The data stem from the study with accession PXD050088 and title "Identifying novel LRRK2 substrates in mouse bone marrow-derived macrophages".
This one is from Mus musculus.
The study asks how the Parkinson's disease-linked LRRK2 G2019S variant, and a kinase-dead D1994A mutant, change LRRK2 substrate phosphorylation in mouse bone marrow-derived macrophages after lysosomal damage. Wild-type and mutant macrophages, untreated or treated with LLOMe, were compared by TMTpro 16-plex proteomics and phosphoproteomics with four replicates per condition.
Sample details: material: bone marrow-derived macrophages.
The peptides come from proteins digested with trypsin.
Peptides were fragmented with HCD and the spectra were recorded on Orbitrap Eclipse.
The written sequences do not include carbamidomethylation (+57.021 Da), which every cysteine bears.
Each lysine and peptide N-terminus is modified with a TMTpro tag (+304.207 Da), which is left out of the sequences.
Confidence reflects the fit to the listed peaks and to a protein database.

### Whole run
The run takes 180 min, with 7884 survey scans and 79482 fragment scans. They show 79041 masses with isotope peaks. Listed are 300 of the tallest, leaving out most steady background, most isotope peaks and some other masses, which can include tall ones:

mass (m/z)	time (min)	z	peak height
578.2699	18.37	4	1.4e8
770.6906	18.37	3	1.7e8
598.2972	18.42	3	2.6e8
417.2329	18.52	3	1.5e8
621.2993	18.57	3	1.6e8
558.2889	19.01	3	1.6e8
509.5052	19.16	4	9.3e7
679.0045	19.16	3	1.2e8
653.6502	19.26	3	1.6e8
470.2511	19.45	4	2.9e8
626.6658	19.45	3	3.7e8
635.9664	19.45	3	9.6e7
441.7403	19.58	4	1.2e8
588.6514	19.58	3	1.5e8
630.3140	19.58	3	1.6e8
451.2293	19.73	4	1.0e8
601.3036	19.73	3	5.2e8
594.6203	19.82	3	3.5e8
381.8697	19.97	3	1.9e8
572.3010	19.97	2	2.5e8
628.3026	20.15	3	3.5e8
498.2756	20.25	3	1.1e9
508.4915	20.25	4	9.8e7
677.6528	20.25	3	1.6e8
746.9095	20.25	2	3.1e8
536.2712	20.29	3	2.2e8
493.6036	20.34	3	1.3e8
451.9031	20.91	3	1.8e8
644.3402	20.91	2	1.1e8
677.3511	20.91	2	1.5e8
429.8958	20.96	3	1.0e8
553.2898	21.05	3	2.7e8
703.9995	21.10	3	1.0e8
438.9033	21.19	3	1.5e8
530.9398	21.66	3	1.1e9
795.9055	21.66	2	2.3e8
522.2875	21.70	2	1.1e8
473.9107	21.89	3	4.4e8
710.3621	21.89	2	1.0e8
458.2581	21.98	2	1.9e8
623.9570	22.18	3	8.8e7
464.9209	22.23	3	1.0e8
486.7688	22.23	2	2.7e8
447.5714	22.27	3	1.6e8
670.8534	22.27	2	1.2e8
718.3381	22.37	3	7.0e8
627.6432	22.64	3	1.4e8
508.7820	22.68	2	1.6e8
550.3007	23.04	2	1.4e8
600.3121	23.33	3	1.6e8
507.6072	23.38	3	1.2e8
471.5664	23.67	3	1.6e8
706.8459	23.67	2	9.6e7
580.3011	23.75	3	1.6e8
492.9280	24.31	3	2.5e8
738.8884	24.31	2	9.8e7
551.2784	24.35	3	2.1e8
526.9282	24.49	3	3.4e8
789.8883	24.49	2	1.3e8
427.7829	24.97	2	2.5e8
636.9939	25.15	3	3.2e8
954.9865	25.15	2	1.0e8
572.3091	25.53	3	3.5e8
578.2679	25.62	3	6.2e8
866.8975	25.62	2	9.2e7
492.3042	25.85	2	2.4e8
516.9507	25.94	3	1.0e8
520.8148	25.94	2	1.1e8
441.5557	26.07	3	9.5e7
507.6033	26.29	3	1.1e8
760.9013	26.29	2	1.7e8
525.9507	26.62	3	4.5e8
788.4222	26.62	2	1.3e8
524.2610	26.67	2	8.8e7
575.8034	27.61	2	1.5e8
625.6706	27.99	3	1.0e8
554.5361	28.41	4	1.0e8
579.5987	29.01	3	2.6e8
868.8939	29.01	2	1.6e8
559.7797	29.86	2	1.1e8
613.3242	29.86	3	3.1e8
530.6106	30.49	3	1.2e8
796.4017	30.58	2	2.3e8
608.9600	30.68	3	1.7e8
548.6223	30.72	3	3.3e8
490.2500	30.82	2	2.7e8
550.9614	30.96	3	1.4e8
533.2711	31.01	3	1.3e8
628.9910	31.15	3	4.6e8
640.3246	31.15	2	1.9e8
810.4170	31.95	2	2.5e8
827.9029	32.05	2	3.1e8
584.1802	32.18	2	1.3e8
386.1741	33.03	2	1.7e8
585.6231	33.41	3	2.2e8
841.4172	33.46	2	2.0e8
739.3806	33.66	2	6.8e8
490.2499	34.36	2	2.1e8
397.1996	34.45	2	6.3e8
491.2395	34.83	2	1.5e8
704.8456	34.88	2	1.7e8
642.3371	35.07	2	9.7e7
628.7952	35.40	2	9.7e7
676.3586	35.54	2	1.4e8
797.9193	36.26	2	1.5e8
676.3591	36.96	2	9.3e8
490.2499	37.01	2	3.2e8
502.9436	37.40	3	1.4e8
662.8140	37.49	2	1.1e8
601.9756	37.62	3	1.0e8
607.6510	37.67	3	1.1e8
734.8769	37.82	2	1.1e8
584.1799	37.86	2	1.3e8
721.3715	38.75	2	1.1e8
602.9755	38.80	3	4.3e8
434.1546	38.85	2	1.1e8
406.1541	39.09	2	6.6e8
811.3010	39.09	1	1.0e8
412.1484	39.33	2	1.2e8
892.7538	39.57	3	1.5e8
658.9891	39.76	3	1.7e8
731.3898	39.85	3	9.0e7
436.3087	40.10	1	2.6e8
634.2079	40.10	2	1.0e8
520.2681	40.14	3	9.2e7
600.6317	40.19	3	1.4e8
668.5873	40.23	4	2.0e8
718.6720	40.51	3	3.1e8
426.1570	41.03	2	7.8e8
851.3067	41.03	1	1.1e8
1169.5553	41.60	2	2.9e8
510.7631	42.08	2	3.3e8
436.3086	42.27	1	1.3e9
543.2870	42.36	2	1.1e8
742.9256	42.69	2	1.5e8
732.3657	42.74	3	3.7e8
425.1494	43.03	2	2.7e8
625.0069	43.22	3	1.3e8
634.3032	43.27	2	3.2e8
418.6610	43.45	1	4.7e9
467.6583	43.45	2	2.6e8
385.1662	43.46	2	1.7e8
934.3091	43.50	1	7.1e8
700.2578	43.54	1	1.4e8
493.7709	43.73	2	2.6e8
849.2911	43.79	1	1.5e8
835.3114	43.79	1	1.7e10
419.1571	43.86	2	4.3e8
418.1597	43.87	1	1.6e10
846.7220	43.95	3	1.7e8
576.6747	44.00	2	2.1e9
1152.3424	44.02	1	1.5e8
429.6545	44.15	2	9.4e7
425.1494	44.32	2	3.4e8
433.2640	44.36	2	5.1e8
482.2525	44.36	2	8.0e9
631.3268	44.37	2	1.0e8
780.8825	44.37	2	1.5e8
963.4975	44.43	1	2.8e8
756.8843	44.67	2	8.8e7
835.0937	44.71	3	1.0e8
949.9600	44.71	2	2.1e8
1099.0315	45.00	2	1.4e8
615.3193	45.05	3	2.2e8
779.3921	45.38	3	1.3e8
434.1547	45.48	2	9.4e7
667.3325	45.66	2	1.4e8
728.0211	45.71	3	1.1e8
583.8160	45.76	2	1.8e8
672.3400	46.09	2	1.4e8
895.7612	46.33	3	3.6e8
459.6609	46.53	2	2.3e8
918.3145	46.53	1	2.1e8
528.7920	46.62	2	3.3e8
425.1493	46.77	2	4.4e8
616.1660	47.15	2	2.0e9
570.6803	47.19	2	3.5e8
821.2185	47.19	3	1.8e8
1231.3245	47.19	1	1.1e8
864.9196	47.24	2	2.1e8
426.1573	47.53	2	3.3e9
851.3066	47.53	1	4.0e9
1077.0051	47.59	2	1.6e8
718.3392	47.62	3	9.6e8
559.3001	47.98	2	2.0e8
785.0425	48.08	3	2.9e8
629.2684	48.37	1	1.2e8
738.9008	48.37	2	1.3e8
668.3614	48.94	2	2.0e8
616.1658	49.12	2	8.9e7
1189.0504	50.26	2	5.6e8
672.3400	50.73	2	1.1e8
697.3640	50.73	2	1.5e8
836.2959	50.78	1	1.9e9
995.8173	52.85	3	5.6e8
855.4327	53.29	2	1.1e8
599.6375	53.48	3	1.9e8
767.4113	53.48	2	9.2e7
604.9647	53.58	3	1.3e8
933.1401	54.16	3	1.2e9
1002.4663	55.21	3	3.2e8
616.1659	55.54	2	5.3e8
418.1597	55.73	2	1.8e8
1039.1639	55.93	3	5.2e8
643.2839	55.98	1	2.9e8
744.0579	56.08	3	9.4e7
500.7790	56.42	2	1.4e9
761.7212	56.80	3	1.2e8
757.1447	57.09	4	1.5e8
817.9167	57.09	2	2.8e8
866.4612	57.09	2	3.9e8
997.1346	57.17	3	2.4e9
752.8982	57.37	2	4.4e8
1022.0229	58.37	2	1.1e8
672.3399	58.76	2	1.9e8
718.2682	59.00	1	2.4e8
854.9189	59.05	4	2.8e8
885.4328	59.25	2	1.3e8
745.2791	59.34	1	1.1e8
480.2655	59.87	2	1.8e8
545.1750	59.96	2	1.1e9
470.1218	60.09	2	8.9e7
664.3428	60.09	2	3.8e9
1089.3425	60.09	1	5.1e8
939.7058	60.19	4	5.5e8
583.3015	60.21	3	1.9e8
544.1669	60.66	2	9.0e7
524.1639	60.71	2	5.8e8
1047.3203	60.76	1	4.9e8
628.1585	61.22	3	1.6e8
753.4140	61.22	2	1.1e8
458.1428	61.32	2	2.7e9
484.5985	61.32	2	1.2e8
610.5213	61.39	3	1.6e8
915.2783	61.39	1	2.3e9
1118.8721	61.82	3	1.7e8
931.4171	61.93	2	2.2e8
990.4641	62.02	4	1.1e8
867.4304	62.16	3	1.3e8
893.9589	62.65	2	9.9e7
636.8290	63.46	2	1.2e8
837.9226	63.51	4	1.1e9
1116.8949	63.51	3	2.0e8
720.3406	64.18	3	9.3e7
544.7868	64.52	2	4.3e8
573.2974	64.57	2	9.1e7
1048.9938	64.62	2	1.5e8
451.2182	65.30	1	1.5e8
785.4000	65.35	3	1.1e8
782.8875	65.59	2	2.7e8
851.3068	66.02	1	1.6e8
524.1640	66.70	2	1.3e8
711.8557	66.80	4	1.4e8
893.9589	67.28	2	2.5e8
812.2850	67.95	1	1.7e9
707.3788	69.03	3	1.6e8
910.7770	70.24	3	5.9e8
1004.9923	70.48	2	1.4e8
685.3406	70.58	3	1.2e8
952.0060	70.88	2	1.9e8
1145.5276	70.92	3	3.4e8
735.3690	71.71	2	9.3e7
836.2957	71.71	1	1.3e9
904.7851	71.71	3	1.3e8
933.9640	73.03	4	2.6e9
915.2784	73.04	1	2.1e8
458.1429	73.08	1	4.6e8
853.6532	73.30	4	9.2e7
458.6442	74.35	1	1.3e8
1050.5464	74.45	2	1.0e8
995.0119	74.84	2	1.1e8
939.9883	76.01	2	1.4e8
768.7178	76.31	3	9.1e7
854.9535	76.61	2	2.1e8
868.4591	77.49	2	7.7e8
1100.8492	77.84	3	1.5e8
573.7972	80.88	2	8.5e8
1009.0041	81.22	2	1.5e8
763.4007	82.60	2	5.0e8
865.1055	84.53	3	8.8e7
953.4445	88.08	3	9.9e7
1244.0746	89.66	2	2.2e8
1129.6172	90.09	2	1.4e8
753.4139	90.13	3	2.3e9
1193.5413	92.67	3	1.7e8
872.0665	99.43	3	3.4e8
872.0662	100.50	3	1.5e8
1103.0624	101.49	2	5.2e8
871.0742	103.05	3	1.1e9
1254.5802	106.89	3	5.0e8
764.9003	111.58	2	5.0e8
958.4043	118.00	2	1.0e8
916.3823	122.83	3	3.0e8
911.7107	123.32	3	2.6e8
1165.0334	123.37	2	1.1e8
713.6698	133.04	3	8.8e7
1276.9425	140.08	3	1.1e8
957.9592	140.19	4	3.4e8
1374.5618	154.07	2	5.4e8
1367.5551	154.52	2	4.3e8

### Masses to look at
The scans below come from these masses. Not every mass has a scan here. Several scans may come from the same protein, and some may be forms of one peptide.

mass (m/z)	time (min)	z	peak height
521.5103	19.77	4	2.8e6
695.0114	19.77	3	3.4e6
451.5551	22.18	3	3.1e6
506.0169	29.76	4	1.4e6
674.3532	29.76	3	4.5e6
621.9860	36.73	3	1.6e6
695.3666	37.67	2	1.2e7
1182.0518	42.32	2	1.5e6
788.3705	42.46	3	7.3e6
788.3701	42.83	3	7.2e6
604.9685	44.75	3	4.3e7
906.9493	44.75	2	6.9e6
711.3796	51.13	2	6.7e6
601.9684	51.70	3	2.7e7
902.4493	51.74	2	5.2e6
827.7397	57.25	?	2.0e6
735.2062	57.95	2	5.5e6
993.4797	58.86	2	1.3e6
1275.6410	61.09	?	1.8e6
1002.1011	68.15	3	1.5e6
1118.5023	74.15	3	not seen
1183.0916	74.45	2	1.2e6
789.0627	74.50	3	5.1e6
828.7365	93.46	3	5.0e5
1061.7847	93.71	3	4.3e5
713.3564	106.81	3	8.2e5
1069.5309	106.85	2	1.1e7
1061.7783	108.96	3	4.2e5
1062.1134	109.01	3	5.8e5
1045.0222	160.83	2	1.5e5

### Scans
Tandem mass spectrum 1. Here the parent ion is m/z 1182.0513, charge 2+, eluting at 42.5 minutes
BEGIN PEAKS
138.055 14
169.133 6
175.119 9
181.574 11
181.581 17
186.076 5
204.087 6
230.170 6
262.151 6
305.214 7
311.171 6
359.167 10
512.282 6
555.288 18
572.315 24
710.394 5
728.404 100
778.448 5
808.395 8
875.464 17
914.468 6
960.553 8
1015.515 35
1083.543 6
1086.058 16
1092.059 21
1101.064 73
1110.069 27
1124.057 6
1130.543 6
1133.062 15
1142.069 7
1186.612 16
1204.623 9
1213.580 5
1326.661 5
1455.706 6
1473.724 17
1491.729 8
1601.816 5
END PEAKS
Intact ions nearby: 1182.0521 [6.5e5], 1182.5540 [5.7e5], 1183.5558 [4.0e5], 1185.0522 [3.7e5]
What it could be:
  GSNRSS(+79.97)LM(+15.99)DTADGVPVNSR [45%]
  GSNRS(+79.97)SLM(+15.99)DTADGVPVNSR [25%]
  GS(+79.97)NRSSLM(+15.99)DTADGVPVNSR [20%]
Too few site-determining ions to place the modification firmly.
Source protein: Disco-interacting protein 2 homolog B (Dip2b, Q3UH60)
Identified fragments (first sequence):
ion	m/z
y1	175.119
y2	262.151
intact tag	305.214
internal PVN	311.171
y3-NH3	359.167
y5-NH3	555.288
y5	572.315
y7-H2O	710.394
y7	728.404
b6-H3PO4	875.464
y9	914.468
y10	1015.515
y11	1130.543
p-H3PO4^2+	1133.062
y12-CH4SO	1213.580
y13-CH4SO	1326.661

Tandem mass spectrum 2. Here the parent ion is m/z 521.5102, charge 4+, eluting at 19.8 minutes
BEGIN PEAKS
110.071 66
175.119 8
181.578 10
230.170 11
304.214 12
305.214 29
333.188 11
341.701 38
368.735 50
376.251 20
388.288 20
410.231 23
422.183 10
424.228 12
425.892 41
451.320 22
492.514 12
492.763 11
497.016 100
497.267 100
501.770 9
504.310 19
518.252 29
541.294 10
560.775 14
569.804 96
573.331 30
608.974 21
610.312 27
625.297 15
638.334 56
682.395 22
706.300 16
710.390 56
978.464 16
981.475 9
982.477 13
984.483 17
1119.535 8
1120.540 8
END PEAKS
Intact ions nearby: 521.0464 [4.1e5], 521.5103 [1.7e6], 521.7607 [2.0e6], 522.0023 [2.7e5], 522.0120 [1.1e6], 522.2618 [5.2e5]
What it could be:
  AQS(+79.97)HHGSEEERK [99%]
Source protein: PX domain-containing protein kinase-like protein (Pxk, Q8BX57)
Identified fragments:
ion	m/z
imm(H)	110.071
y2^2+	304.214
intact tag	305.214
y3^2+	368.735
b1	376.251
b5-H3PO4^2+	424.228
y8^3+	425.892
y1	451.320
p-H3PO4^4+	497.016
p-H3PO4^4+ 13C	497.267
b2	504.310
y6^2+	541.294
b8-H3PO4^2+	560.775
y7^2+	569.804
b3-H3PO4	573.331
b9-H3PO4^2+	625.297
y8^2+	638.334
b4-H3PO4	710.390
b8-H3PO4	1120.540

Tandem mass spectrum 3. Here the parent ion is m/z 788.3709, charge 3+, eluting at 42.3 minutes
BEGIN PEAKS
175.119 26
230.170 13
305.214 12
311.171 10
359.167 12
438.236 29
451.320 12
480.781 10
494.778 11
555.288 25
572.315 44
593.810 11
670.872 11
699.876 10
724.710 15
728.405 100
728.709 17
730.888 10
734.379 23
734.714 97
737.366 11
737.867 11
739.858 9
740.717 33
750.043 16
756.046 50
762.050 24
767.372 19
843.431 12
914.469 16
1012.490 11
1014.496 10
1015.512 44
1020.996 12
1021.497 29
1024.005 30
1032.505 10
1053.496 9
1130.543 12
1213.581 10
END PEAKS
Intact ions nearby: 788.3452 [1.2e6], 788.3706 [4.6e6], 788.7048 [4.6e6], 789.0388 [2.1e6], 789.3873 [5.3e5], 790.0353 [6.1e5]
What it could be:
  GSNRSS(+79.97)LM(+15.99)DTADGVPVNSR [40%]
  GSNRS(+79.97)SLM(+15.99)DTADGVPVNSR [30%]
  GS(+79.97)NRSSLM(+15.99)DTADGVPVNSR [25%]
Too few site-determining ions to place the modification firmly.
Source protein: Disco-interacting protein 2 homolog B (Dip2b, Q3UH60)
Identified fragments (first sequence):
ion	m/z
y1	175.119
intact tag	305.214
internal PVN	311.171
y3-NH3	359.167
b6-H3PO4^2+	438.236
b7-H3PO4^2+	494.778
y5-NH3	555.288
y5	572.315
y7	728.405
y8	843.431
y9	914.469
y10	1015.512
y11	1130.543
y12-CH4SO	1213.581

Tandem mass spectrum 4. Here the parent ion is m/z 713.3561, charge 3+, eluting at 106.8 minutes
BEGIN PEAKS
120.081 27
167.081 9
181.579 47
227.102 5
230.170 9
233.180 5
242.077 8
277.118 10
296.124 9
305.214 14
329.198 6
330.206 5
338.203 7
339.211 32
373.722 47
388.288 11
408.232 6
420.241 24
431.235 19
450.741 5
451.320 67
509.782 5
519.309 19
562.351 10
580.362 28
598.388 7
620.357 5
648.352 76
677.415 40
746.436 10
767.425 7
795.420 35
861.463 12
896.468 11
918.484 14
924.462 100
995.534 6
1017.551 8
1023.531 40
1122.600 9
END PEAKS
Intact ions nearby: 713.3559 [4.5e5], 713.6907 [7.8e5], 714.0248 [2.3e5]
What it could be:
  DVEFEVVGDS(+79.97)PEK [99%]
Source protein: SUMO-activating enzyme subunit 2 (Uba2, Q9Z1F9)
Identified fragments:
ion	m/z
imm(F)	120.081
internal PE	227.102
internal EF	277.118
intact tag	305.214
y3-H2O^2+	330.206
y3^2+	339.211
y4-H3PO4^2+	373.722
b1	420.241
y5-H3PO4^2+	431.235
y1	451.320
b2	519.309
y2-H2O	562.351
y2	580.362
a3	620.357
b3	648.352
y3	677.415
y4-H3PO4	746.436
a4	767.425
b4	795.420
y5-H3PO4	861.463
a5	896.468
y6-H3PO4	918.484
b5	924.462
a6	995.534
y7-H3PO4	1017.551
b6	1023.531
b7	1122.600

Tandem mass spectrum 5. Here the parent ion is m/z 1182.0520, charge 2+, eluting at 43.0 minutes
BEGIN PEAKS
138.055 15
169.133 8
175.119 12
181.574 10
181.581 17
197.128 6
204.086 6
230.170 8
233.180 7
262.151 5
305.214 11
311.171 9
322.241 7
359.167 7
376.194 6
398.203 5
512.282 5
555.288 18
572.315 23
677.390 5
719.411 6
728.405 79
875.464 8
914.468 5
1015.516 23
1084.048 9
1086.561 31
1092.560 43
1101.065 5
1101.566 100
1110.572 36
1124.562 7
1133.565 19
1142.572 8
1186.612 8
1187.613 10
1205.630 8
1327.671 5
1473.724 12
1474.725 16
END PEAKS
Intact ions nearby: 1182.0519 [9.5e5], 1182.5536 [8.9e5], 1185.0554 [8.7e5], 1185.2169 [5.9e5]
What it could be:
  GSNRSS(+79.97)LM(+15.99)DTADGVPVNSR [60%]
  GSNRS(+79.97)SLM(+15.99)DTADGVPVNSR [35%]
Too few site-determining ions to place the modification firmly.
Source protein: Disco-interacting protein 2 homolog B (Dip2b, Q3UH60)
Identified fragments (first sequence):
ion	m/z
y1	175.119
y2	262.151
intact tag	305.214
internal PVN	311.171
y3-NH3	359.167
y3	376.194
internal PVNS	398.203
y5-NH3	555.288
y5	572.315
b4	719.411
y7	728.405
b6-H3PO4	875.464
y9	914.468
y10	1015.516

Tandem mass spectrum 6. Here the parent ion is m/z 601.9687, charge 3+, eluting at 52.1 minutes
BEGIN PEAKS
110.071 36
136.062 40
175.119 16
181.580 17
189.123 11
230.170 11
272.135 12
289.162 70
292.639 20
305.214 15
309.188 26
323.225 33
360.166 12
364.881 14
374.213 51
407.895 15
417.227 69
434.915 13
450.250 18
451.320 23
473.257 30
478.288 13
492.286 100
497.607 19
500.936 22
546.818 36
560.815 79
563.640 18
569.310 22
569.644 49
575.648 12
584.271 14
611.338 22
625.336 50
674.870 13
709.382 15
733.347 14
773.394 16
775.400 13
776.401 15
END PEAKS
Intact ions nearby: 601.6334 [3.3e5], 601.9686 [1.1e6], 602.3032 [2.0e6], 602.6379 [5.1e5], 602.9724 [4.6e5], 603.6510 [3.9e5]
What it could be:
  RSS(+79.97)VSGISLEDNR [40%]
  RS(+79.97)SVSGISLEDNR [25%]
  RSSVS(+79.97)GISLEDNR [20%]
Too few site-determining ions to place the modification firmly.
Source protein: PDZ and LIM domain protein 4 (Pdlim4, P70271)
Identified fragments (first sequence):
ion	m/z
y1	175.119
y2-NH3	272.135
y2	289.162
intact tag	305.214
b3-H3PO4^2+	309.188
p-H3PO4^3+	569.310
b11-H3PO4^2+	709.382
y6	733.347

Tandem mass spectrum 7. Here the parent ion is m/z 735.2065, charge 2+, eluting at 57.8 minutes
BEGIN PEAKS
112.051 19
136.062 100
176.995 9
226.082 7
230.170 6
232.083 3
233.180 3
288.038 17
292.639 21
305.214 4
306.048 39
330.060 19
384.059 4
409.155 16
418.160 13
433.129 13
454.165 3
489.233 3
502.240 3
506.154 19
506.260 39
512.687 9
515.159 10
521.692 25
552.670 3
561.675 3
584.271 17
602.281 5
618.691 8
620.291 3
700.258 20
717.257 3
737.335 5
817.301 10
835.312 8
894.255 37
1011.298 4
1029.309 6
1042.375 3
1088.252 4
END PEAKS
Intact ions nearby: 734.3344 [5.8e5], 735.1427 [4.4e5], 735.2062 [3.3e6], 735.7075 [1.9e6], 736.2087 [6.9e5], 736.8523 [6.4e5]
What it could be: no reliable match

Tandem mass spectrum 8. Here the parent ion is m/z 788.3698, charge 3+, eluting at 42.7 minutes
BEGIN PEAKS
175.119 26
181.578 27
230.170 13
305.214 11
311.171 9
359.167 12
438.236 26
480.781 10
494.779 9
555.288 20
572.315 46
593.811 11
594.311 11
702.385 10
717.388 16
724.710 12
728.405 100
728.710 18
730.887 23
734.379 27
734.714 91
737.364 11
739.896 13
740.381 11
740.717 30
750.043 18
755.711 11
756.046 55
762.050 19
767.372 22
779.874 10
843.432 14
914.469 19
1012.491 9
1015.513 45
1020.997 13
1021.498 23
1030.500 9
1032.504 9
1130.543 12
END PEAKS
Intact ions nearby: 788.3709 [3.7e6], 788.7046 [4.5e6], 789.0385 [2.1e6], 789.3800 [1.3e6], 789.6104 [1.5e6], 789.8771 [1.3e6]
What it could be:
  GSNRSS(+79.97)LM(+15.99)DTADGVPVNSR [60%]
  GSNRS(+79.97)SLM(+15.99)DTADGVPVNSR [35%]
Too few site-determining ions to place the modification firmly.
Source protein: Disco-interacting protein 2 homolog B (Dip2b, Q3UH60)
Identified fragments (first sequence):
ion	m/z
y1	175.119
intact tag	305.214
internal PVN	311.171
y3-NH3	359.167
b6-H3PO4^2+	438.236
b7-H3PO4^2+	494.779
y5-NH3	555.288
y5	572.315
b4-NH3	702.385
y7	728.405
p-H3PO4^3+	755.711
y8	843.432
y9	914.469
y10	1015.513
y11	1130.543

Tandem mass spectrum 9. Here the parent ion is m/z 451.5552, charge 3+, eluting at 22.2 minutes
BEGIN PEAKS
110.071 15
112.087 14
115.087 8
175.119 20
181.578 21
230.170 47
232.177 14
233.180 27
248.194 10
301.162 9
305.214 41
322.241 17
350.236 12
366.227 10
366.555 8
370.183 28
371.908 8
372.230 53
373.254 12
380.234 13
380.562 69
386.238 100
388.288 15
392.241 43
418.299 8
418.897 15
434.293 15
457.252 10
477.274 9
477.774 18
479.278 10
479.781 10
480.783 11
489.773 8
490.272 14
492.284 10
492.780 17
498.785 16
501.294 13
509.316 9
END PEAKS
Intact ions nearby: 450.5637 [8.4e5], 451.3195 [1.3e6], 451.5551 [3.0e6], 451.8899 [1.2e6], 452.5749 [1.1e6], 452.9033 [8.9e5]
What it could be:
  LGRRS(+79.97)GS(+79.97)R [90%]
Source protein: Putative RNA-binding protein Luc7-like 1 (Luc7l, Q9CYI4)
Identified fragments:
ion	m/z
imm(R-NH3)	112.087
y1	175.119
y3-H3PO4	301.162
intact tag	305.214
b1	418.299
p-H3PO4^3+	418.897

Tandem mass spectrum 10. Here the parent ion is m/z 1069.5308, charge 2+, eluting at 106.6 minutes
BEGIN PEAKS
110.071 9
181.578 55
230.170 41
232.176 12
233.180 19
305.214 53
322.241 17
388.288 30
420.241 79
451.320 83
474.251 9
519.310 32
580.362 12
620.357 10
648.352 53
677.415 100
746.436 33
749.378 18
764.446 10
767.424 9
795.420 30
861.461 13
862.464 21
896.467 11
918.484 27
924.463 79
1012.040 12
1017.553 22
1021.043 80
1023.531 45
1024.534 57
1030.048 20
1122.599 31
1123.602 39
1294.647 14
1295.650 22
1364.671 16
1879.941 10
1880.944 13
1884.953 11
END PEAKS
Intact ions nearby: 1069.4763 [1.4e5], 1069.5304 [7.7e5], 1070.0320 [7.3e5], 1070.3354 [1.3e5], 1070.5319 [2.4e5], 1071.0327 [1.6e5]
Same neutral mass as scan 4, in a different charge state and at about the same time. Recurring here: scan 4's b3, b4, b5, b6, b7, y1, y2 and y3.
What it could be:
  DVEFEVVGDS(+79.97)PEK [99%]
Source protein: SUMO-activating enzyme subunit 2 (Uba2, Q9Z1F9)
Identified fragments:
ion	m/z
intact tag	305.214
b1	420.241
y1	451.320
b2	519.310
y2	580.362
a3	620.357
b3	648.352
y3	677.415
y4-H3PO4	746.436
a4	767.424
b4	795.420
y5-H3PO4	861.461
a5	896.467
y6-H3PO4	918.484
b5	924.463
y7-H3PO4	1017.553
b6	1023.531
b6 13C	1024.534
b7	1122.599
b7 13C	1123.602
b9	1294.647
b9 13C	1295.650

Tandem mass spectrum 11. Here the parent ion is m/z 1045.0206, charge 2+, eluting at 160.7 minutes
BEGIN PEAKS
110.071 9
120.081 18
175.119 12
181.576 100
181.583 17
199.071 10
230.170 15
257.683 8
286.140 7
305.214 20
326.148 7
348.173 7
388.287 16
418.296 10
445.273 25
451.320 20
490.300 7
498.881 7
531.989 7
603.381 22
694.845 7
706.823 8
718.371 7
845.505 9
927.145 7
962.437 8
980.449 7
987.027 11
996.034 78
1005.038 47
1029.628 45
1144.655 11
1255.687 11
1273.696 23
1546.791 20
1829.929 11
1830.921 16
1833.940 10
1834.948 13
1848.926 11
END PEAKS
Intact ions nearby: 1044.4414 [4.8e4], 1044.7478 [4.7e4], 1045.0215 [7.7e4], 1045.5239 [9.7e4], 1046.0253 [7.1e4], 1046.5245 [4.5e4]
What it could be:
  GT(+79.97)GTDEDALIEILTTR [98%]
Source protein: Annexin A3 (Anxa3, O35639)
Identified fragments:
ion	m/z
y1	175.119
intact tag	305.214
b2-H3PO4	445.273
y4	490.300
y5	603.381
b5-H3PO4	718.371
y7	845.505
b7-H3PO4	962.437
p-H3PO4^2+	996.034
y9	1029.628
y10	1144.655
y11-H2O	1255.687
y11	1273.696
y14	1546.791

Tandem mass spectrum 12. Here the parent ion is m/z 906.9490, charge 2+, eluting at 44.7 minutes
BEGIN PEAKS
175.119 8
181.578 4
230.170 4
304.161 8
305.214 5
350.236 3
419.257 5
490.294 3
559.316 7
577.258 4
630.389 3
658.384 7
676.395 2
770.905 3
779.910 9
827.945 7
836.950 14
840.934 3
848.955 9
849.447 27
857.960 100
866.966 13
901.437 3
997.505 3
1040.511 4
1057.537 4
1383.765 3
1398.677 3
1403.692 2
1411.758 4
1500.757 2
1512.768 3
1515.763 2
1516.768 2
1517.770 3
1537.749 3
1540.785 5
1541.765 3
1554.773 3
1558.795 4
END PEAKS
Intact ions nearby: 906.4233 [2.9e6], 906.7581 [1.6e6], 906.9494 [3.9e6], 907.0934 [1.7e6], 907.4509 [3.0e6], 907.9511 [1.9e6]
What it could be:
  NAS(+79.97)VPNLRGSEER [99%]
Source protein: Mitochondrial fission regulator 1-like (Mtfr1l, Q9CWE0)
Identified fragments:
ion	m/z
y1	175.119
y2	304.161
intact tag	305.214
b1	419.257
b2	490.294
b3-H3PO4	559.316
y5	577.258
b4-H3PO4	658.384
b12-H3PO4^2+	770.905
p-H3PO4^2+	857.960
y9-NH3	1040.511
y9	1057.537
b11-H3PO4	1411.758

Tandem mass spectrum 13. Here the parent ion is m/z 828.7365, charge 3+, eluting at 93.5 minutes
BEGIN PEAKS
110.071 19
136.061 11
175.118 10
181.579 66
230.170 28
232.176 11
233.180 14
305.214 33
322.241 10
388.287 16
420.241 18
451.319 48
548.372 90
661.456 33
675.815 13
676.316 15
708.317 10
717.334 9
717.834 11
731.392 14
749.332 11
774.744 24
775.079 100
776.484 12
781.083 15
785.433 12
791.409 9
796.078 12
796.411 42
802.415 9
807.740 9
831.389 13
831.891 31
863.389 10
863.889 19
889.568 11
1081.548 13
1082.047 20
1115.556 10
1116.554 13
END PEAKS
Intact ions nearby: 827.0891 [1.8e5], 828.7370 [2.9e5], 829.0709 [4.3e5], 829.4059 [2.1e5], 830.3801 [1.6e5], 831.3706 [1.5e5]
What it could be:
  DAEM(+15.99)DRNFDT(+79.97)LDLPK [90%]
Source protein: Splicing regulator ARVCF (Arvcf, P98203)
Identified fragments:
ion	m/z
intact tag	305.214
b1	420.241
y1	451.319
y2	548.372
y3	661.456
y4	776.484
p-H3PO4^3+	796.078
b12-H3PO4^2+	863.389
b12-H3PO4^2+ 13C	863.889
y5	889.568

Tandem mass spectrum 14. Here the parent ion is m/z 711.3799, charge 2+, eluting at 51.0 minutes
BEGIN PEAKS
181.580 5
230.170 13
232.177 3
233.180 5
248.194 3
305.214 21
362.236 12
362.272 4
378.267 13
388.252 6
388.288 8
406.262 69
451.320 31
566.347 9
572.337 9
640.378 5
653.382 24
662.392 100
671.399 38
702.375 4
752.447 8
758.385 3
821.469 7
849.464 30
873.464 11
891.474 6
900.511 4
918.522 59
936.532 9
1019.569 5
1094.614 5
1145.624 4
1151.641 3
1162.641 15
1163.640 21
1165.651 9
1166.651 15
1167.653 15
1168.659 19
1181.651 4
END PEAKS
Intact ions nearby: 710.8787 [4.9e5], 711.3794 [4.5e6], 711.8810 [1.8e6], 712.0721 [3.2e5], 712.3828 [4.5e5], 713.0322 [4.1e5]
What it could be:
  TPS(+79.97)VSDK [98%]
Source protein: cAMP-dependent protein kinase catalytic subunit PRKX (Prkx, Q922R0)
Identified fragments:
ion	m/z
intact tag	305.214
a1	378.267
b1	406.262
y1	451.320
y2	566.347
b3-H3PO4	572.337
y3	653.382
p-H3PO4^2+	662.392
b4-H3PO4	671.399
p-H2O^2+	702.375
y4	752.447
y5-H3PO4	821.469
b6-H3PO4	873.464
y6-H3PO4	918.522

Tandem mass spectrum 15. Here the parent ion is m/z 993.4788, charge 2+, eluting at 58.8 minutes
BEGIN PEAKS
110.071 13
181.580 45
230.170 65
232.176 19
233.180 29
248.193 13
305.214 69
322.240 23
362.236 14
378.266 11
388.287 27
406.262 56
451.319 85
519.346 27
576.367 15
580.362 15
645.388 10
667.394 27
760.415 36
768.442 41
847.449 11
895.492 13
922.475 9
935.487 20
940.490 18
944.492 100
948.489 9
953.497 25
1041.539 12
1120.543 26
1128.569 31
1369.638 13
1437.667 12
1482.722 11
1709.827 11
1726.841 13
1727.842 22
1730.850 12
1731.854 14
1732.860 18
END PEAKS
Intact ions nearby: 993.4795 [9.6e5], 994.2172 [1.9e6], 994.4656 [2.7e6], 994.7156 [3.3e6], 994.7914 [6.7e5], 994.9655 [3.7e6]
What it could be:
  TLGS(+79.97)DSTGDTSEK [98%]
Source protein: Splicing regulator ARVCF (Arvcf, P98203)
Identified fragments:
ion	m/z
intact tag	305.214
a1	378.266
b1	406.262
y1	451.319
b2	519.346
b3	576.367
y2	580.362
b4-H3PO4	645.388
y3	667.394
b5-H3PO4	760.415
y4	768.442
b6-H3PO4	847.449
y6-H2O	922.475
y6	940.490
p-H3PO4^2+	944.492
b7-H3PO4	948.489
y7	1041.539
b9-H3PO4	1120.543
y8	1128.569
y11-H3PO4	1369.638
b12-H3PO4	1437.667
y12-H3PO4	1482.722

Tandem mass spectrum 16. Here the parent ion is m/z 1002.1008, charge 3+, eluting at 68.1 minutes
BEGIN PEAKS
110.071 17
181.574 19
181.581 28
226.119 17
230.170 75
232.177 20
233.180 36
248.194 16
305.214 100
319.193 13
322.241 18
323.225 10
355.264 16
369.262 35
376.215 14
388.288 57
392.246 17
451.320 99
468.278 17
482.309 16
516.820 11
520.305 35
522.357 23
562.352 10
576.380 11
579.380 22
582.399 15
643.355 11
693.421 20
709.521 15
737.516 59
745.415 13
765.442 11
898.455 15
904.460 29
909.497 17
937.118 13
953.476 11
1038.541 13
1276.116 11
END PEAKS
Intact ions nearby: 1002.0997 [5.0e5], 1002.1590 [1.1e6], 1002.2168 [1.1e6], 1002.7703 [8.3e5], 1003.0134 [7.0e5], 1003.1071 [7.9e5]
What it could be:
  KPES(+79.97)S(+79.97)S(+79.97)DEEEESENQK [98%]
Source protein: PH-interacting protein (Phip, Q8VDD9)
Identified fragments:
ion	m/z
intact tag	305.214
b1^2+	369.262
y1	451.320
b3^2+	482.309
b4-H3PO4^2+	516.820
y2-NH3	562.352
y2	579.380
y3	693.421
a1	709.521
b1	737.516
y5	909.497
y6	1038.541

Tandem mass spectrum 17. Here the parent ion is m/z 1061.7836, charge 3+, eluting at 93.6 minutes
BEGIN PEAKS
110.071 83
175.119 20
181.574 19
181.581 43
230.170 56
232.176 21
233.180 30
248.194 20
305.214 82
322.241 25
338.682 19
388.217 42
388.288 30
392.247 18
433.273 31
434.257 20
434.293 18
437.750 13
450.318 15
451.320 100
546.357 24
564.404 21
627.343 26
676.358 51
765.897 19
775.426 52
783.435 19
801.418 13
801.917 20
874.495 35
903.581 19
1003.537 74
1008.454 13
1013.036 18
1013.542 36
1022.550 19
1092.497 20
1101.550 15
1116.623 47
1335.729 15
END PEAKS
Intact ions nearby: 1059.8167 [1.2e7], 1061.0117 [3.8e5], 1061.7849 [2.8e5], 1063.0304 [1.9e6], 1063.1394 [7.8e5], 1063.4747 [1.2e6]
What it could be:
  ENQVVELHYNAICQYM(+15.99)GPGDS(+79.97)DED [50%]
  ENQVVELHYNAICQY(+79.97)M(+15.99)GPGDSDED [35%]
Too few site-determining ions to place the modification firmly.
Source protein: G-patch domain and KOW motifs-containing protein (Gpkow, Q56A08)
Identified fragments (first sequence):
ion	m/z
imm(H)	110.071
intact tag	305.214
b1	434.257
b8^2+	627.343
b3	676.358
b10^2+	765.897
b4	775.426
b11^2+	801.418
b11^2+ 13C	801.917
b5	874.495
b6	1003.537
b7	1116.623

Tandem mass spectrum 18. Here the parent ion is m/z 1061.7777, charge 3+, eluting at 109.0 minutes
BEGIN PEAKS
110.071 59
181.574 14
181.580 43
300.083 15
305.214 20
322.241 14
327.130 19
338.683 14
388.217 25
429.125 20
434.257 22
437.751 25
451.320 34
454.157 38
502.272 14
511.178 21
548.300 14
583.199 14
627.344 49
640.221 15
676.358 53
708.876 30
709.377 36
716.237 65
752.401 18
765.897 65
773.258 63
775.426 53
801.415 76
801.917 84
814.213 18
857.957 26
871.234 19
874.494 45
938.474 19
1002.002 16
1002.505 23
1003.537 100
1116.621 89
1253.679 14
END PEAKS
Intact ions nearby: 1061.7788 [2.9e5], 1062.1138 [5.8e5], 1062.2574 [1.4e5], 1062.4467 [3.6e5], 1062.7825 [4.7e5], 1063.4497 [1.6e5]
What it could be:
  ENQVVELHYNAICQYM(+15.99)GPGDS(+79.97)DED [99%]
Source protein: G-patch domain and KOW motifs-containing protein (Gpkow, Q56A08)
Identified fragments:
ion	m/z
imm(H)	110.071
intact tag	305.214
internal GPGD	327.130
b1	434.257
b2	548.300
b8^2+	627.344
b3	676.358
b9^2+	708.876
b9^2+ 13C	709.377
y7-H3PO4	716.237
b10^2+	765.897
y8-H3PO4	773.258
b4	775.426
b11^2+	801.415
b11^2+ 13C	801.917
y7	814.213
b12^2+	857.957
y8	871.234
b5	874.494
b14^2+	1002.002
b14^2+ 13C	1002.505
b6	1003.537
b7	1116.621
b8	1253.679

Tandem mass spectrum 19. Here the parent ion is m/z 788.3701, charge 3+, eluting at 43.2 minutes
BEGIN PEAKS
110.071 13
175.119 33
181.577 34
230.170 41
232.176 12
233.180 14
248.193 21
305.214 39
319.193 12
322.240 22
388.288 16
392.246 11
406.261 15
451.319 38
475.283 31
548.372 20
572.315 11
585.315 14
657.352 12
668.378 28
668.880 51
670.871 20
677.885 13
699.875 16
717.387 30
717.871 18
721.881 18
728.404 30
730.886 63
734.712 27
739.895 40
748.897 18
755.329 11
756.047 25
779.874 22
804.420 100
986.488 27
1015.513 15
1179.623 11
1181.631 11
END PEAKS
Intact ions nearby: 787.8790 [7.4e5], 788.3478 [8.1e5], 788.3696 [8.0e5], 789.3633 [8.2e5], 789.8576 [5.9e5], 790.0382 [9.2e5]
What it could be:
  GSNRS(+79.97)SLM(+15.99)DTADGVPVNSR [20%]
  GS(+79.97)NRSSLM(+15.99)DTADGVPVNSR [20%]
  GSNRSS(+79.97)LM(+15.99)DTADGVPVNSR [20%]
Too few site-determining ions to place the modification firmly.
Source protein: Disco-interacting protein 2 homolog B (Dip2b, Q3UH60), if the peptide is right
Identified fragments (first sequence):
ion	m/z
y1	175.119
intact tag	305.214
y5	572.315
y7	728.404
y10	1015.513

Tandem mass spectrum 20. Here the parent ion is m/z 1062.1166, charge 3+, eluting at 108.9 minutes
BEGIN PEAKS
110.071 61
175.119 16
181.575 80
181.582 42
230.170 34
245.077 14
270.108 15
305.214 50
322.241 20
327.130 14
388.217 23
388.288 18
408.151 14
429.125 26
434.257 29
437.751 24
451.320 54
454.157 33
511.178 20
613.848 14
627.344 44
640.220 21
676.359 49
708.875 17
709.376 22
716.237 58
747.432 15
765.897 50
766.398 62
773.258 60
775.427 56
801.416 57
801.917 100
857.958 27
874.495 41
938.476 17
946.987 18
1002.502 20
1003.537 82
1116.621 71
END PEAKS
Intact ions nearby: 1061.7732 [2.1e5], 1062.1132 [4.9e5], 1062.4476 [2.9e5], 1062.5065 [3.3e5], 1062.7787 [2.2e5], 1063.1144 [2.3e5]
What it could be:
  ENQVVELHYNAICQYM(+15.99)GPGDS(+79.97)DED picked at isotope +1 [90%]
  ENQVVELHYNAICQY(+79.97)M(+15.99)GPGDSDED picked at isotope +1 [10%]
Too few site-determining ions to place the modification firmly.
Source protein: G-patch domain and KOW motifs-containing protein (Gpkow, Q56A08)
Identified fragments (first sequence):
ion	m/z
imm(H)	110.071
y2-H2O	245.077
internal PGD	270.108
intact tag	305.214
internal GPGD	327.130
b1	434.257
b8^2+	627.344
b3	676.359
b9^2+	708.875
b9^2+ 13C	709.376
y7-H3PO4	716.237
a4	747.432
b10^2+	765.897
b10^2+ 13C	766.398
y8-H3PO4	773.258
b4	775.427
b11^2+	801.416
b11^2+ 13C	801.917
b12^2+	857.958
b5	874.495
b6	1003.537
b7	1116.621

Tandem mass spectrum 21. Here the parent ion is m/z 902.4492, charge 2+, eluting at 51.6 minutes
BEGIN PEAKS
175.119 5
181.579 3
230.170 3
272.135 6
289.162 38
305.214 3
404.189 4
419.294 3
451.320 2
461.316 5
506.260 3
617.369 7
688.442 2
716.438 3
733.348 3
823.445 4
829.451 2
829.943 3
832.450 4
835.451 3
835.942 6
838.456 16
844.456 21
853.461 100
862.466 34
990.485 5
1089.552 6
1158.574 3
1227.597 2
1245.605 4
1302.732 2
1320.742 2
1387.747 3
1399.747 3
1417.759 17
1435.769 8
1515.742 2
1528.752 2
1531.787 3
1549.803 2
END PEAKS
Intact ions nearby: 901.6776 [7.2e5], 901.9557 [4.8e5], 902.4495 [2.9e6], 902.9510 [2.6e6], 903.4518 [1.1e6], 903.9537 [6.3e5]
What it could be:
  RSS(+79.97)VSGISLEDNR [65%]
  RS(+79.97)SVSGISLEDNR [30%]
Too few site-determining ions to place the modification firmly.
Source protein: PDZ and LIM domain protein 4 (Pdlim4, P70271)
Identified fragments (first sequence):
ion	m/z
y1	175.119
y2-NH3	272.135
y2	289.162
intact tag	305.214
y3	404.189
b1	461.316
b3-H3PO4	617.369
b4-H3PO4	716.438
y6	733.348
p-H3PO4^2+	853.461
y9	990.485
y10	1089.552
b8	1158.574
y12-H3PO4	1245.605
b10-H3PO4	1302.732
b11-H3PO4	1417.759
b11	1515.742

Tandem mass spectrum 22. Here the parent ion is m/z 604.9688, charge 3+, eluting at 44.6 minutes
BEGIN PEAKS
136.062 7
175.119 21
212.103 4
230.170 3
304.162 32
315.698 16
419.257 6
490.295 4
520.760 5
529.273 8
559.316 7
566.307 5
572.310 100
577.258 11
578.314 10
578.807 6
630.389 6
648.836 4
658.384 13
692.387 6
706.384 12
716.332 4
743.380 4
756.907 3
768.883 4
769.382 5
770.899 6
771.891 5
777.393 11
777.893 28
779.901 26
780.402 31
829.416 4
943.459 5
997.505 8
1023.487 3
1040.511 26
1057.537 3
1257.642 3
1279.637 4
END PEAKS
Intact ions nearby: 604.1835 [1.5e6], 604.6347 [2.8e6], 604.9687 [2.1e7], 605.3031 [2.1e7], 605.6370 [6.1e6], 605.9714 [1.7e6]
The same neutral mass as scan 12, at another charge and at about the same time. Recurring here: scan 12's b1, b2, y1, y2, y5 and y9.
What it could be:
  NAS(+79.97)VPNLRGSEER [99%]
Source protein: Mitochondrial fission regulator 1-like (Mtfr1l, Q9CWE0)
Identified fragments:
ion	m/z
y1	175.119
internal PN	212.103
y2	304.162
b1	419.257
b2	490.295
y9-NH3^2+	520.760
y9^2+	529.273
b3-H3PO4	559.316
p-H3PO4^3+	572.310
y5	577.258
y10^2+	578.807
y12-H3PO4^2+	648.836
b4-H3PO4	658.384
b11-H3PO4^2+	706.384
y6-NH3	716.332
b12-H3PO4^2+	770.899
y7-NH3	829.416
y8-NH3	943.459
y9-NH3	1040.511
y9	1057.537

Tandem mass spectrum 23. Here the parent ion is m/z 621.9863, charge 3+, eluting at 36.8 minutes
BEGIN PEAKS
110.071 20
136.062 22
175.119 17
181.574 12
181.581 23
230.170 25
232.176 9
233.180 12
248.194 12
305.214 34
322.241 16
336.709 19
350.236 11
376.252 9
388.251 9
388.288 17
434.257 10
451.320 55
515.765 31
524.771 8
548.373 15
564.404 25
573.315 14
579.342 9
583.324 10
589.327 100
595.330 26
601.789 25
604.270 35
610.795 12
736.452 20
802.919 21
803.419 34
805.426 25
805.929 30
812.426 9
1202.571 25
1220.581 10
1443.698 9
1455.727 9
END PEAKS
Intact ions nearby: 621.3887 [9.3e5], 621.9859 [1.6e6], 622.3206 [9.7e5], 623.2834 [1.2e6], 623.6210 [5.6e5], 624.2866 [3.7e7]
What it could be:
  ARAS(+79.97)NEDGDIK [99%]
Source protein: SUMO-activating enzyme subunit 2 (Uba2, Q9Z1F9)
Identified fragments:
ion	m/z
intact tag	305.214
b4-H3PO4^2+	336.709
b1	376.252
y1	451.320
b7-H3PO4^2+	515.765
y2	564.404
p-H3PO4^3+	589.327
b9-H3PO4^2+	601.789
y4	736.452
b9-H3PO4	1202.571

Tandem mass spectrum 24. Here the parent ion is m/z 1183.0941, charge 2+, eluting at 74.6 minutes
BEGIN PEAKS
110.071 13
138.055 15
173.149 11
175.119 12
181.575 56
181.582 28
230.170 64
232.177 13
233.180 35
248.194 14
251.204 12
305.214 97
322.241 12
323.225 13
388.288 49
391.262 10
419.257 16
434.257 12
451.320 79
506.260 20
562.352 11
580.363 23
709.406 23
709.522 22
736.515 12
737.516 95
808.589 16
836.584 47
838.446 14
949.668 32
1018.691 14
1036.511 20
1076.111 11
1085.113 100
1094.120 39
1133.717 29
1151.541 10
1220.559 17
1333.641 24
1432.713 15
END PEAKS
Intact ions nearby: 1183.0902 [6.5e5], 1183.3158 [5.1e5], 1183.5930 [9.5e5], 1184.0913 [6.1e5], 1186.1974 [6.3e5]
What it could be:
  KVLS(+79.97)DS(+79.97)EEEEK [99%]
Source protein: PH-interacting protein (Phip, Q8VDD9)
Identified fragments:
ion	m/z
intact tag	305.214
y1	451.320
y2-H2O	562.352
y2	580.363
y3	709.406
a1	709.522
b1	737.516
a2	808.589
b2	836.584
y4	838.446
b3	949.668
b4-H3PO4	1018.691
y6-H3PO4	1036.511
b5-H3PO4	1133.717
y7-H3PO4	1151.541

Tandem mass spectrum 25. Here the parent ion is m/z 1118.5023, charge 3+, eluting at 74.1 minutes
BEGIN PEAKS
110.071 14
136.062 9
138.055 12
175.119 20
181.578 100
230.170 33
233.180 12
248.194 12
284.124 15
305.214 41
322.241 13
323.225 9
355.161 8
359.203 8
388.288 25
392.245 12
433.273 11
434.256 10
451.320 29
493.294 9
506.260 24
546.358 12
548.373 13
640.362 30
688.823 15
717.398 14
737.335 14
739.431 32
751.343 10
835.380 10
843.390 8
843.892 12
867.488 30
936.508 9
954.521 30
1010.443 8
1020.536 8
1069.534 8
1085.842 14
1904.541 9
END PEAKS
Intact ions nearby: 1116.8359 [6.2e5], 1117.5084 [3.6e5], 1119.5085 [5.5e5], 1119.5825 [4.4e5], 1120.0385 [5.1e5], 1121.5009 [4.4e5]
What it could be:
  STFVQSPADACTPPDTS(+79.97)SASEDEGSLRR picked at isotope +1 [25%]
  STFVQSPADACTPPDTSSAS(+79.97)EDEGSLRR picked at isotope +1 [25%]
  STFVQSPADACTPPDTSS(+79.97)ASEDEGSLRR picked at isotope +1 [20%]
  STFVQSPADACTPPDT(+79.97)SSASEDEGSLRR picked at isotope +1 [15%]
Too few site-determining ions to place the modification firmly.
Source protein: Disco-interacting protein 2 homolog B (Dip2b, Q3UH60)
Identified fragments (first sequence):
ion	m/z
y1	175.119
internal PAD	284.124
intact tag	305.214
internal PADA	355.161
y6^2+	359.203
b1	392.245
b2	493.294
b3	640.362
y13-H3PO4^2+	688.823
y6	717.398
b4	739.431
y16-H3PO4^2+	843.390
y16-H3PO4^2+ 13C	843.892
b5	867.488
b6-H2O	936.508
b6	954.521

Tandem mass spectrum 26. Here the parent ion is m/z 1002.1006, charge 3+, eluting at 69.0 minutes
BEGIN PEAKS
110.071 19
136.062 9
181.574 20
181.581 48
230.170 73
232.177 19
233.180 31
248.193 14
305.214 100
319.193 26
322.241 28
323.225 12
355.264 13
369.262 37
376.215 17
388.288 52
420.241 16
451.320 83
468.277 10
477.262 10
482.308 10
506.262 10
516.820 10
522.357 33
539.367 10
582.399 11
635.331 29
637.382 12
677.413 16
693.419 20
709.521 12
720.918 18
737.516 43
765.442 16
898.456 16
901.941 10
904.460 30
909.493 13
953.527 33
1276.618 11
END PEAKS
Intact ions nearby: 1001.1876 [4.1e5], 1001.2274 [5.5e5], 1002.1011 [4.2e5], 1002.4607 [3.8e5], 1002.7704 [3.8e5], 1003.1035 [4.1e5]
Same precursor as scan 16. The peaks in common include that scan's b1, b1^2+, b3^2+, y1, y3 and y5.
What it could be:
  KPES(+79.97)S(+79.97)S(+79.97)DEEEESENQK [70%]
Source protein: PH-interacting protein (Phip, Q8VDD9), if the peptide is right
Identified fragments:
ion	m/z
intact tag	305.214
b1^2+	369.262
y1	451.320
b3^2+	482.308
b4-H3PO4^2+	516.820
y3	693.419
a1	709.521
b1	737.516
y5	909.493

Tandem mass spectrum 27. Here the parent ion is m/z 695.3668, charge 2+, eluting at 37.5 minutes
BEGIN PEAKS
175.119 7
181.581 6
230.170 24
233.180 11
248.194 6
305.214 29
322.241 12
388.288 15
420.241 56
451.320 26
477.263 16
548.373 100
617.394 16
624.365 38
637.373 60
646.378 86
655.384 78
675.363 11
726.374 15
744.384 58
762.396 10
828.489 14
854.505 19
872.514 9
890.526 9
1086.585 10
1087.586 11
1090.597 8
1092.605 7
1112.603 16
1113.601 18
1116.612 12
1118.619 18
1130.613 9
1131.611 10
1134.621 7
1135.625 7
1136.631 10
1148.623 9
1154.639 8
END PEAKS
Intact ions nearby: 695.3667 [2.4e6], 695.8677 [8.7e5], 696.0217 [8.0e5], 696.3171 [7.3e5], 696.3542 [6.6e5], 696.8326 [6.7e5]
What it could be:
  DGPTS(+79.97)PK [99%]
Source protein: PH-interacting protein (Phip, Q8VDD9)
Identified fragments:
ion	m/z
intact tag	305.214
b1	420.241
y1	451.320
b2	477.263
y2	548.373
y3-H3PO4	617.394
p-H3PO4^2+	646.378
b4	675.363
b5-H3PO4	744.384
y6-H3PO4	872.514

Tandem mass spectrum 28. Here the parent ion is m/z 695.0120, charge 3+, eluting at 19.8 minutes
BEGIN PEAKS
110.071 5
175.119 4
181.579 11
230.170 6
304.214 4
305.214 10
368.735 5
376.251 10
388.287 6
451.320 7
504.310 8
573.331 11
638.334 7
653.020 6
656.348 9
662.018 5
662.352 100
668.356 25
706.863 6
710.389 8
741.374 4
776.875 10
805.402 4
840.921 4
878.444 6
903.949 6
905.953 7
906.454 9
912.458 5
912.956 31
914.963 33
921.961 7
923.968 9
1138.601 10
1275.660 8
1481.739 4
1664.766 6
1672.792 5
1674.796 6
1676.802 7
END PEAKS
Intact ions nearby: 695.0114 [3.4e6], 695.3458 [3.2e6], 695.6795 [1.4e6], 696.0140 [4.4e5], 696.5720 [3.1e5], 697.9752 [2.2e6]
The same neutral mass as scan 2, at another charge and at about the same time. Shared peaks include scan 2's b1, b2, y1, y2^2+, y3^2+ and y8^2+.
What it could be:
  AQS(+79.97)HHGSEEERK [99%]
Source protein: PX domain-containing protein kinase-like protein (Pxk, Q8BX57)
Identified fragments:
ion	m/z
imm(H)	110.071
y2^2+	304.214
intact tag	305.214
y3^2+	368.735
b1	376.251
y1	451.320
b2	504.310
b3-H3PO4	573.331
y8^2+	638.334
p-H3PO4^3+	662.352
y9^2+	706.863
b4-H3PO4	710.389
y10-H3PO4^2+	741.374
y11-H3PO4^2+	805.402
y7	1138.601
y8	1275.660
y10-H3PO4	1481.739

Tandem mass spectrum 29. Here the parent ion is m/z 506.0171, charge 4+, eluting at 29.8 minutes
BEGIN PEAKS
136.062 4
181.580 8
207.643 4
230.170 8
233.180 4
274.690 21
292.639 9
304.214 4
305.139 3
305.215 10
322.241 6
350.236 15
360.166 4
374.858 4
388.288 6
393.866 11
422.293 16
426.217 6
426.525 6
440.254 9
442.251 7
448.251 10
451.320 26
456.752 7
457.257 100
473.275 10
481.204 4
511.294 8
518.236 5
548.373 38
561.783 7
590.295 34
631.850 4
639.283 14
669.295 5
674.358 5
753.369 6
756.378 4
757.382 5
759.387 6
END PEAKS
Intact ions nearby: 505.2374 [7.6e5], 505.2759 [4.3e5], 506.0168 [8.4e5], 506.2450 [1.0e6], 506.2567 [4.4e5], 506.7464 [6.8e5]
What it could be:
  HS(+79.97)PDRQDGPVPK [90%]
Source protein: G-patch domain and KOW motifs-containing protein (Gpkow, Q56A08)
Identified fragments:
ion	m/z
y2^2+	274.690
b2^2+	305.139
intact tag	305.215
b8^3+	426.525
y1	451.320
b2-H3PO4	511.294
y2	548.373
b7-H3PO4^2+	561.783
b8-H3PO4^2+	590.295
b8^2+	639.283
internal PDRQDG	669.295
p^3+	674.358

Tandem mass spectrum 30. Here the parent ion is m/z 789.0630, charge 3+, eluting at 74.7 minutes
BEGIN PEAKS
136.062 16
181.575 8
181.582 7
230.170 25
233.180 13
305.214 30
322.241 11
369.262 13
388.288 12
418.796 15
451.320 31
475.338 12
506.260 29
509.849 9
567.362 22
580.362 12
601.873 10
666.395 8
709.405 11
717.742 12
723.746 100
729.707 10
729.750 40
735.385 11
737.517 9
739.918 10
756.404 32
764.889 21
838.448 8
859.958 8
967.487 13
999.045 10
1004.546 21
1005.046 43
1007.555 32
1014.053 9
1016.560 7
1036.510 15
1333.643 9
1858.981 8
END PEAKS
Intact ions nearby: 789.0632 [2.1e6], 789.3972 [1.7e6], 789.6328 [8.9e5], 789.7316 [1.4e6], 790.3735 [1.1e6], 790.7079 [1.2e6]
The same neutral mass as scan 24, at another charge and at about the same time. Shared peaks include that scan's b1, y1, y2, y3 and y4.
What it could be:
  KVLS(+79.97)DS(+79.97)EEEEK [99%]
Source protein: PH-interacting protein (Phip, Q8VDD9)
Identified fragments:
ion	m/z
intact tag	305.214
b1^2+	369.262
b2^2+	418.796
y1	451.320
b3^2+	475.338
b4-H3PO4^2+	509.849
b5-H3PO4^2+	567.362
y2	580.362
y3	709.405
b1	737.517
p-H3PO4^3+	756.404
y4	838.448
y5	967.487
y6-H3PO4	1036.510

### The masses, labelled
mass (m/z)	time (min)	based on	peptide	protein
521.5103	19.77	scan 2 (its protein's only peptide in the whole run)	AQS(+79.97)HHGSEEERK	Pxk (rests on one peptide)
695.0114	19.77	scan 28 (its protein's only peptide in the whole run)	AQS(+79.97)HHGSEEERK	Pxk (rests on one peptide)
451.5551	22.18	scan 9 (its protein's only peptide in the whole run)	LGRRS(+79.97)GS(+79.97)R	Luc7l (rests on one peptide)
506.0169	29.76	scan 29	HS(+79.97)PDRQDGPVPK	Gpkow
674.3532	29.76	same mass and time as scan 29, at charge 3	HS(+79.97)PDRQDGPVPK	Gpkow
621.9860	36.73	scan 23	ARAS(+79.97)NEDGDIK	Uba2
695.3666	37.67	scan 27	DGPTS(+79.97)PK	Phip
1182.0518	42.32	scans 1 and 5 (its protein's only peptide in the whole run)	GSNRSS(+79.97)LM(+15.99)DTADGVPVNSR (site uncertain)	Dip2b (rests on one peptide)
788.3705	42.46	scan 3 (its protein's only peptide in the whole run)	GSNRSS(+79.97)LM(+15.99)DTADGVPVNSR (site uncertain)	Dip2b (rests on one peptide)
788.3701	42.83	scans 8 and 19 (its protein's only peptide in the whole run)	GSNRSS(+79.97)LM(+15.99)DTADGVPVNSR (site uncertain)	Dip2b (rests on one peptide)
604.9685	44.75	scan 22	NAS(+79.97)VPNLRGSEER	Mtfr1l
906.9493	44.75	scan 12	NAS(+79.97)VPNLRGSEER	Mtfr1l
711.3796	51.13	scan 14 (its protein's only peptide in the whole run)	TPS(+79.97)VSDK	Prkx (rests on one peptide)
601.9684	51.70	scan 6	RSS(+79.97)VSGISLEDNR (site uncertain)	Pdlim4
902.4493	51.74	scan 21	RSS(+79.97)VSGISLEDNR (site uncertain)	Pdlim4
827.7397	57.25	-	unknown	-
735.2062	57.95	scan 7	unknown	-
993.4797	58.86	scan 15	TLGS(+79.97)DSTGDTSEK	Arvcf
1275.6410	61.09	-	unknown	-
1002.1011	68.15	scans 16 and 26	KPES(+79.97)S(+79.97)S(+79.97)DEEEESENQK	Phip
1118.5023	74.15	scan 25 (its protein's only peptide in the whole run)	STFVQSPADACTPPDTS(+79.97)SASEDEGSLRR picked at isotope +1 (site uncertain)	Dip2b (rests on one peptide)
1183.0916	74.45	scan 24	KVLS(+79.97)DS(+79.97)EEEEK	Phip
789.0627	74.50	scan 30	KVLS(+79.97)DS(+79.97)EEEEK	Phip
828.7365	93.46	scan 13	DAEM(+15.99)DRNFDT(+79.97)LDLPK	Arvcf
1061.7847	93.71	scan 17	ENQVVELHYNAICQYM(+15.99)GPGDS(+79.97)DED (site uncertain)	Gpkow
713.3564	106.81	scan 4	DVEFEVVGDS(+79.97)PEK	Uba2
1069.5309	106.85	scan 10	DVEFEVVGDS(+79.97)PEK	Uba2
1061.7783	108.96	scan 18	ENQVVELHYNAICQYM(+15.99)GPGDS(+79.97)DED	Gpkow
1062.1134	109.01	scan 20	ENQVVELHYNAICQYM(+15.99)GPGDS(+79.97)DED picked at isotope +1 (site uncertain)	Gpkow
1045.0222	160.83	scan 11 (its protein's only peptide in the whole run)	GT(+79.97)GTDEDALIEILTTR	Anxa3 (rests on one peptide)

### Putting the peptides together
- Scans 1, 3, 5, 8 and 25: 2 peptides of Disco-interacting protein 2 homolog B (Dip2b, Q3UH60). These scans cover residues 128-155 and 251-269 of its 1574 residues. Scan 19 may belong here too.
- Scans 4, 10 and 23: 2 peptides of SUMO-activating enzyme subunit 2 (Uba2, Q9Z1F9). These scans cover residues 226-236 and 539-551 of its 638 residues.
- Scans 13 and 15: 2 peptides of Splicing regulator ARVCF (Arvcf, P98203). These scans cover residues 634-648 and 911-923 of its 962 residues.
- Scans 16, 24, 27 and 30: 3 peptides of PH-interacting protein (Phip, Q8VDD9). These scans cover residues 876-891, 907-913 and 1278-1288 of its 1821 residues. Scan 26 may belong here too.
- Scans 17, 18, 20 and 29: 2 peptides of G-patch domain and KOW motifs-containing protein (Gpkow, Q56A08). These scans cover residues 347-358 and 465-488 of its 488 residues.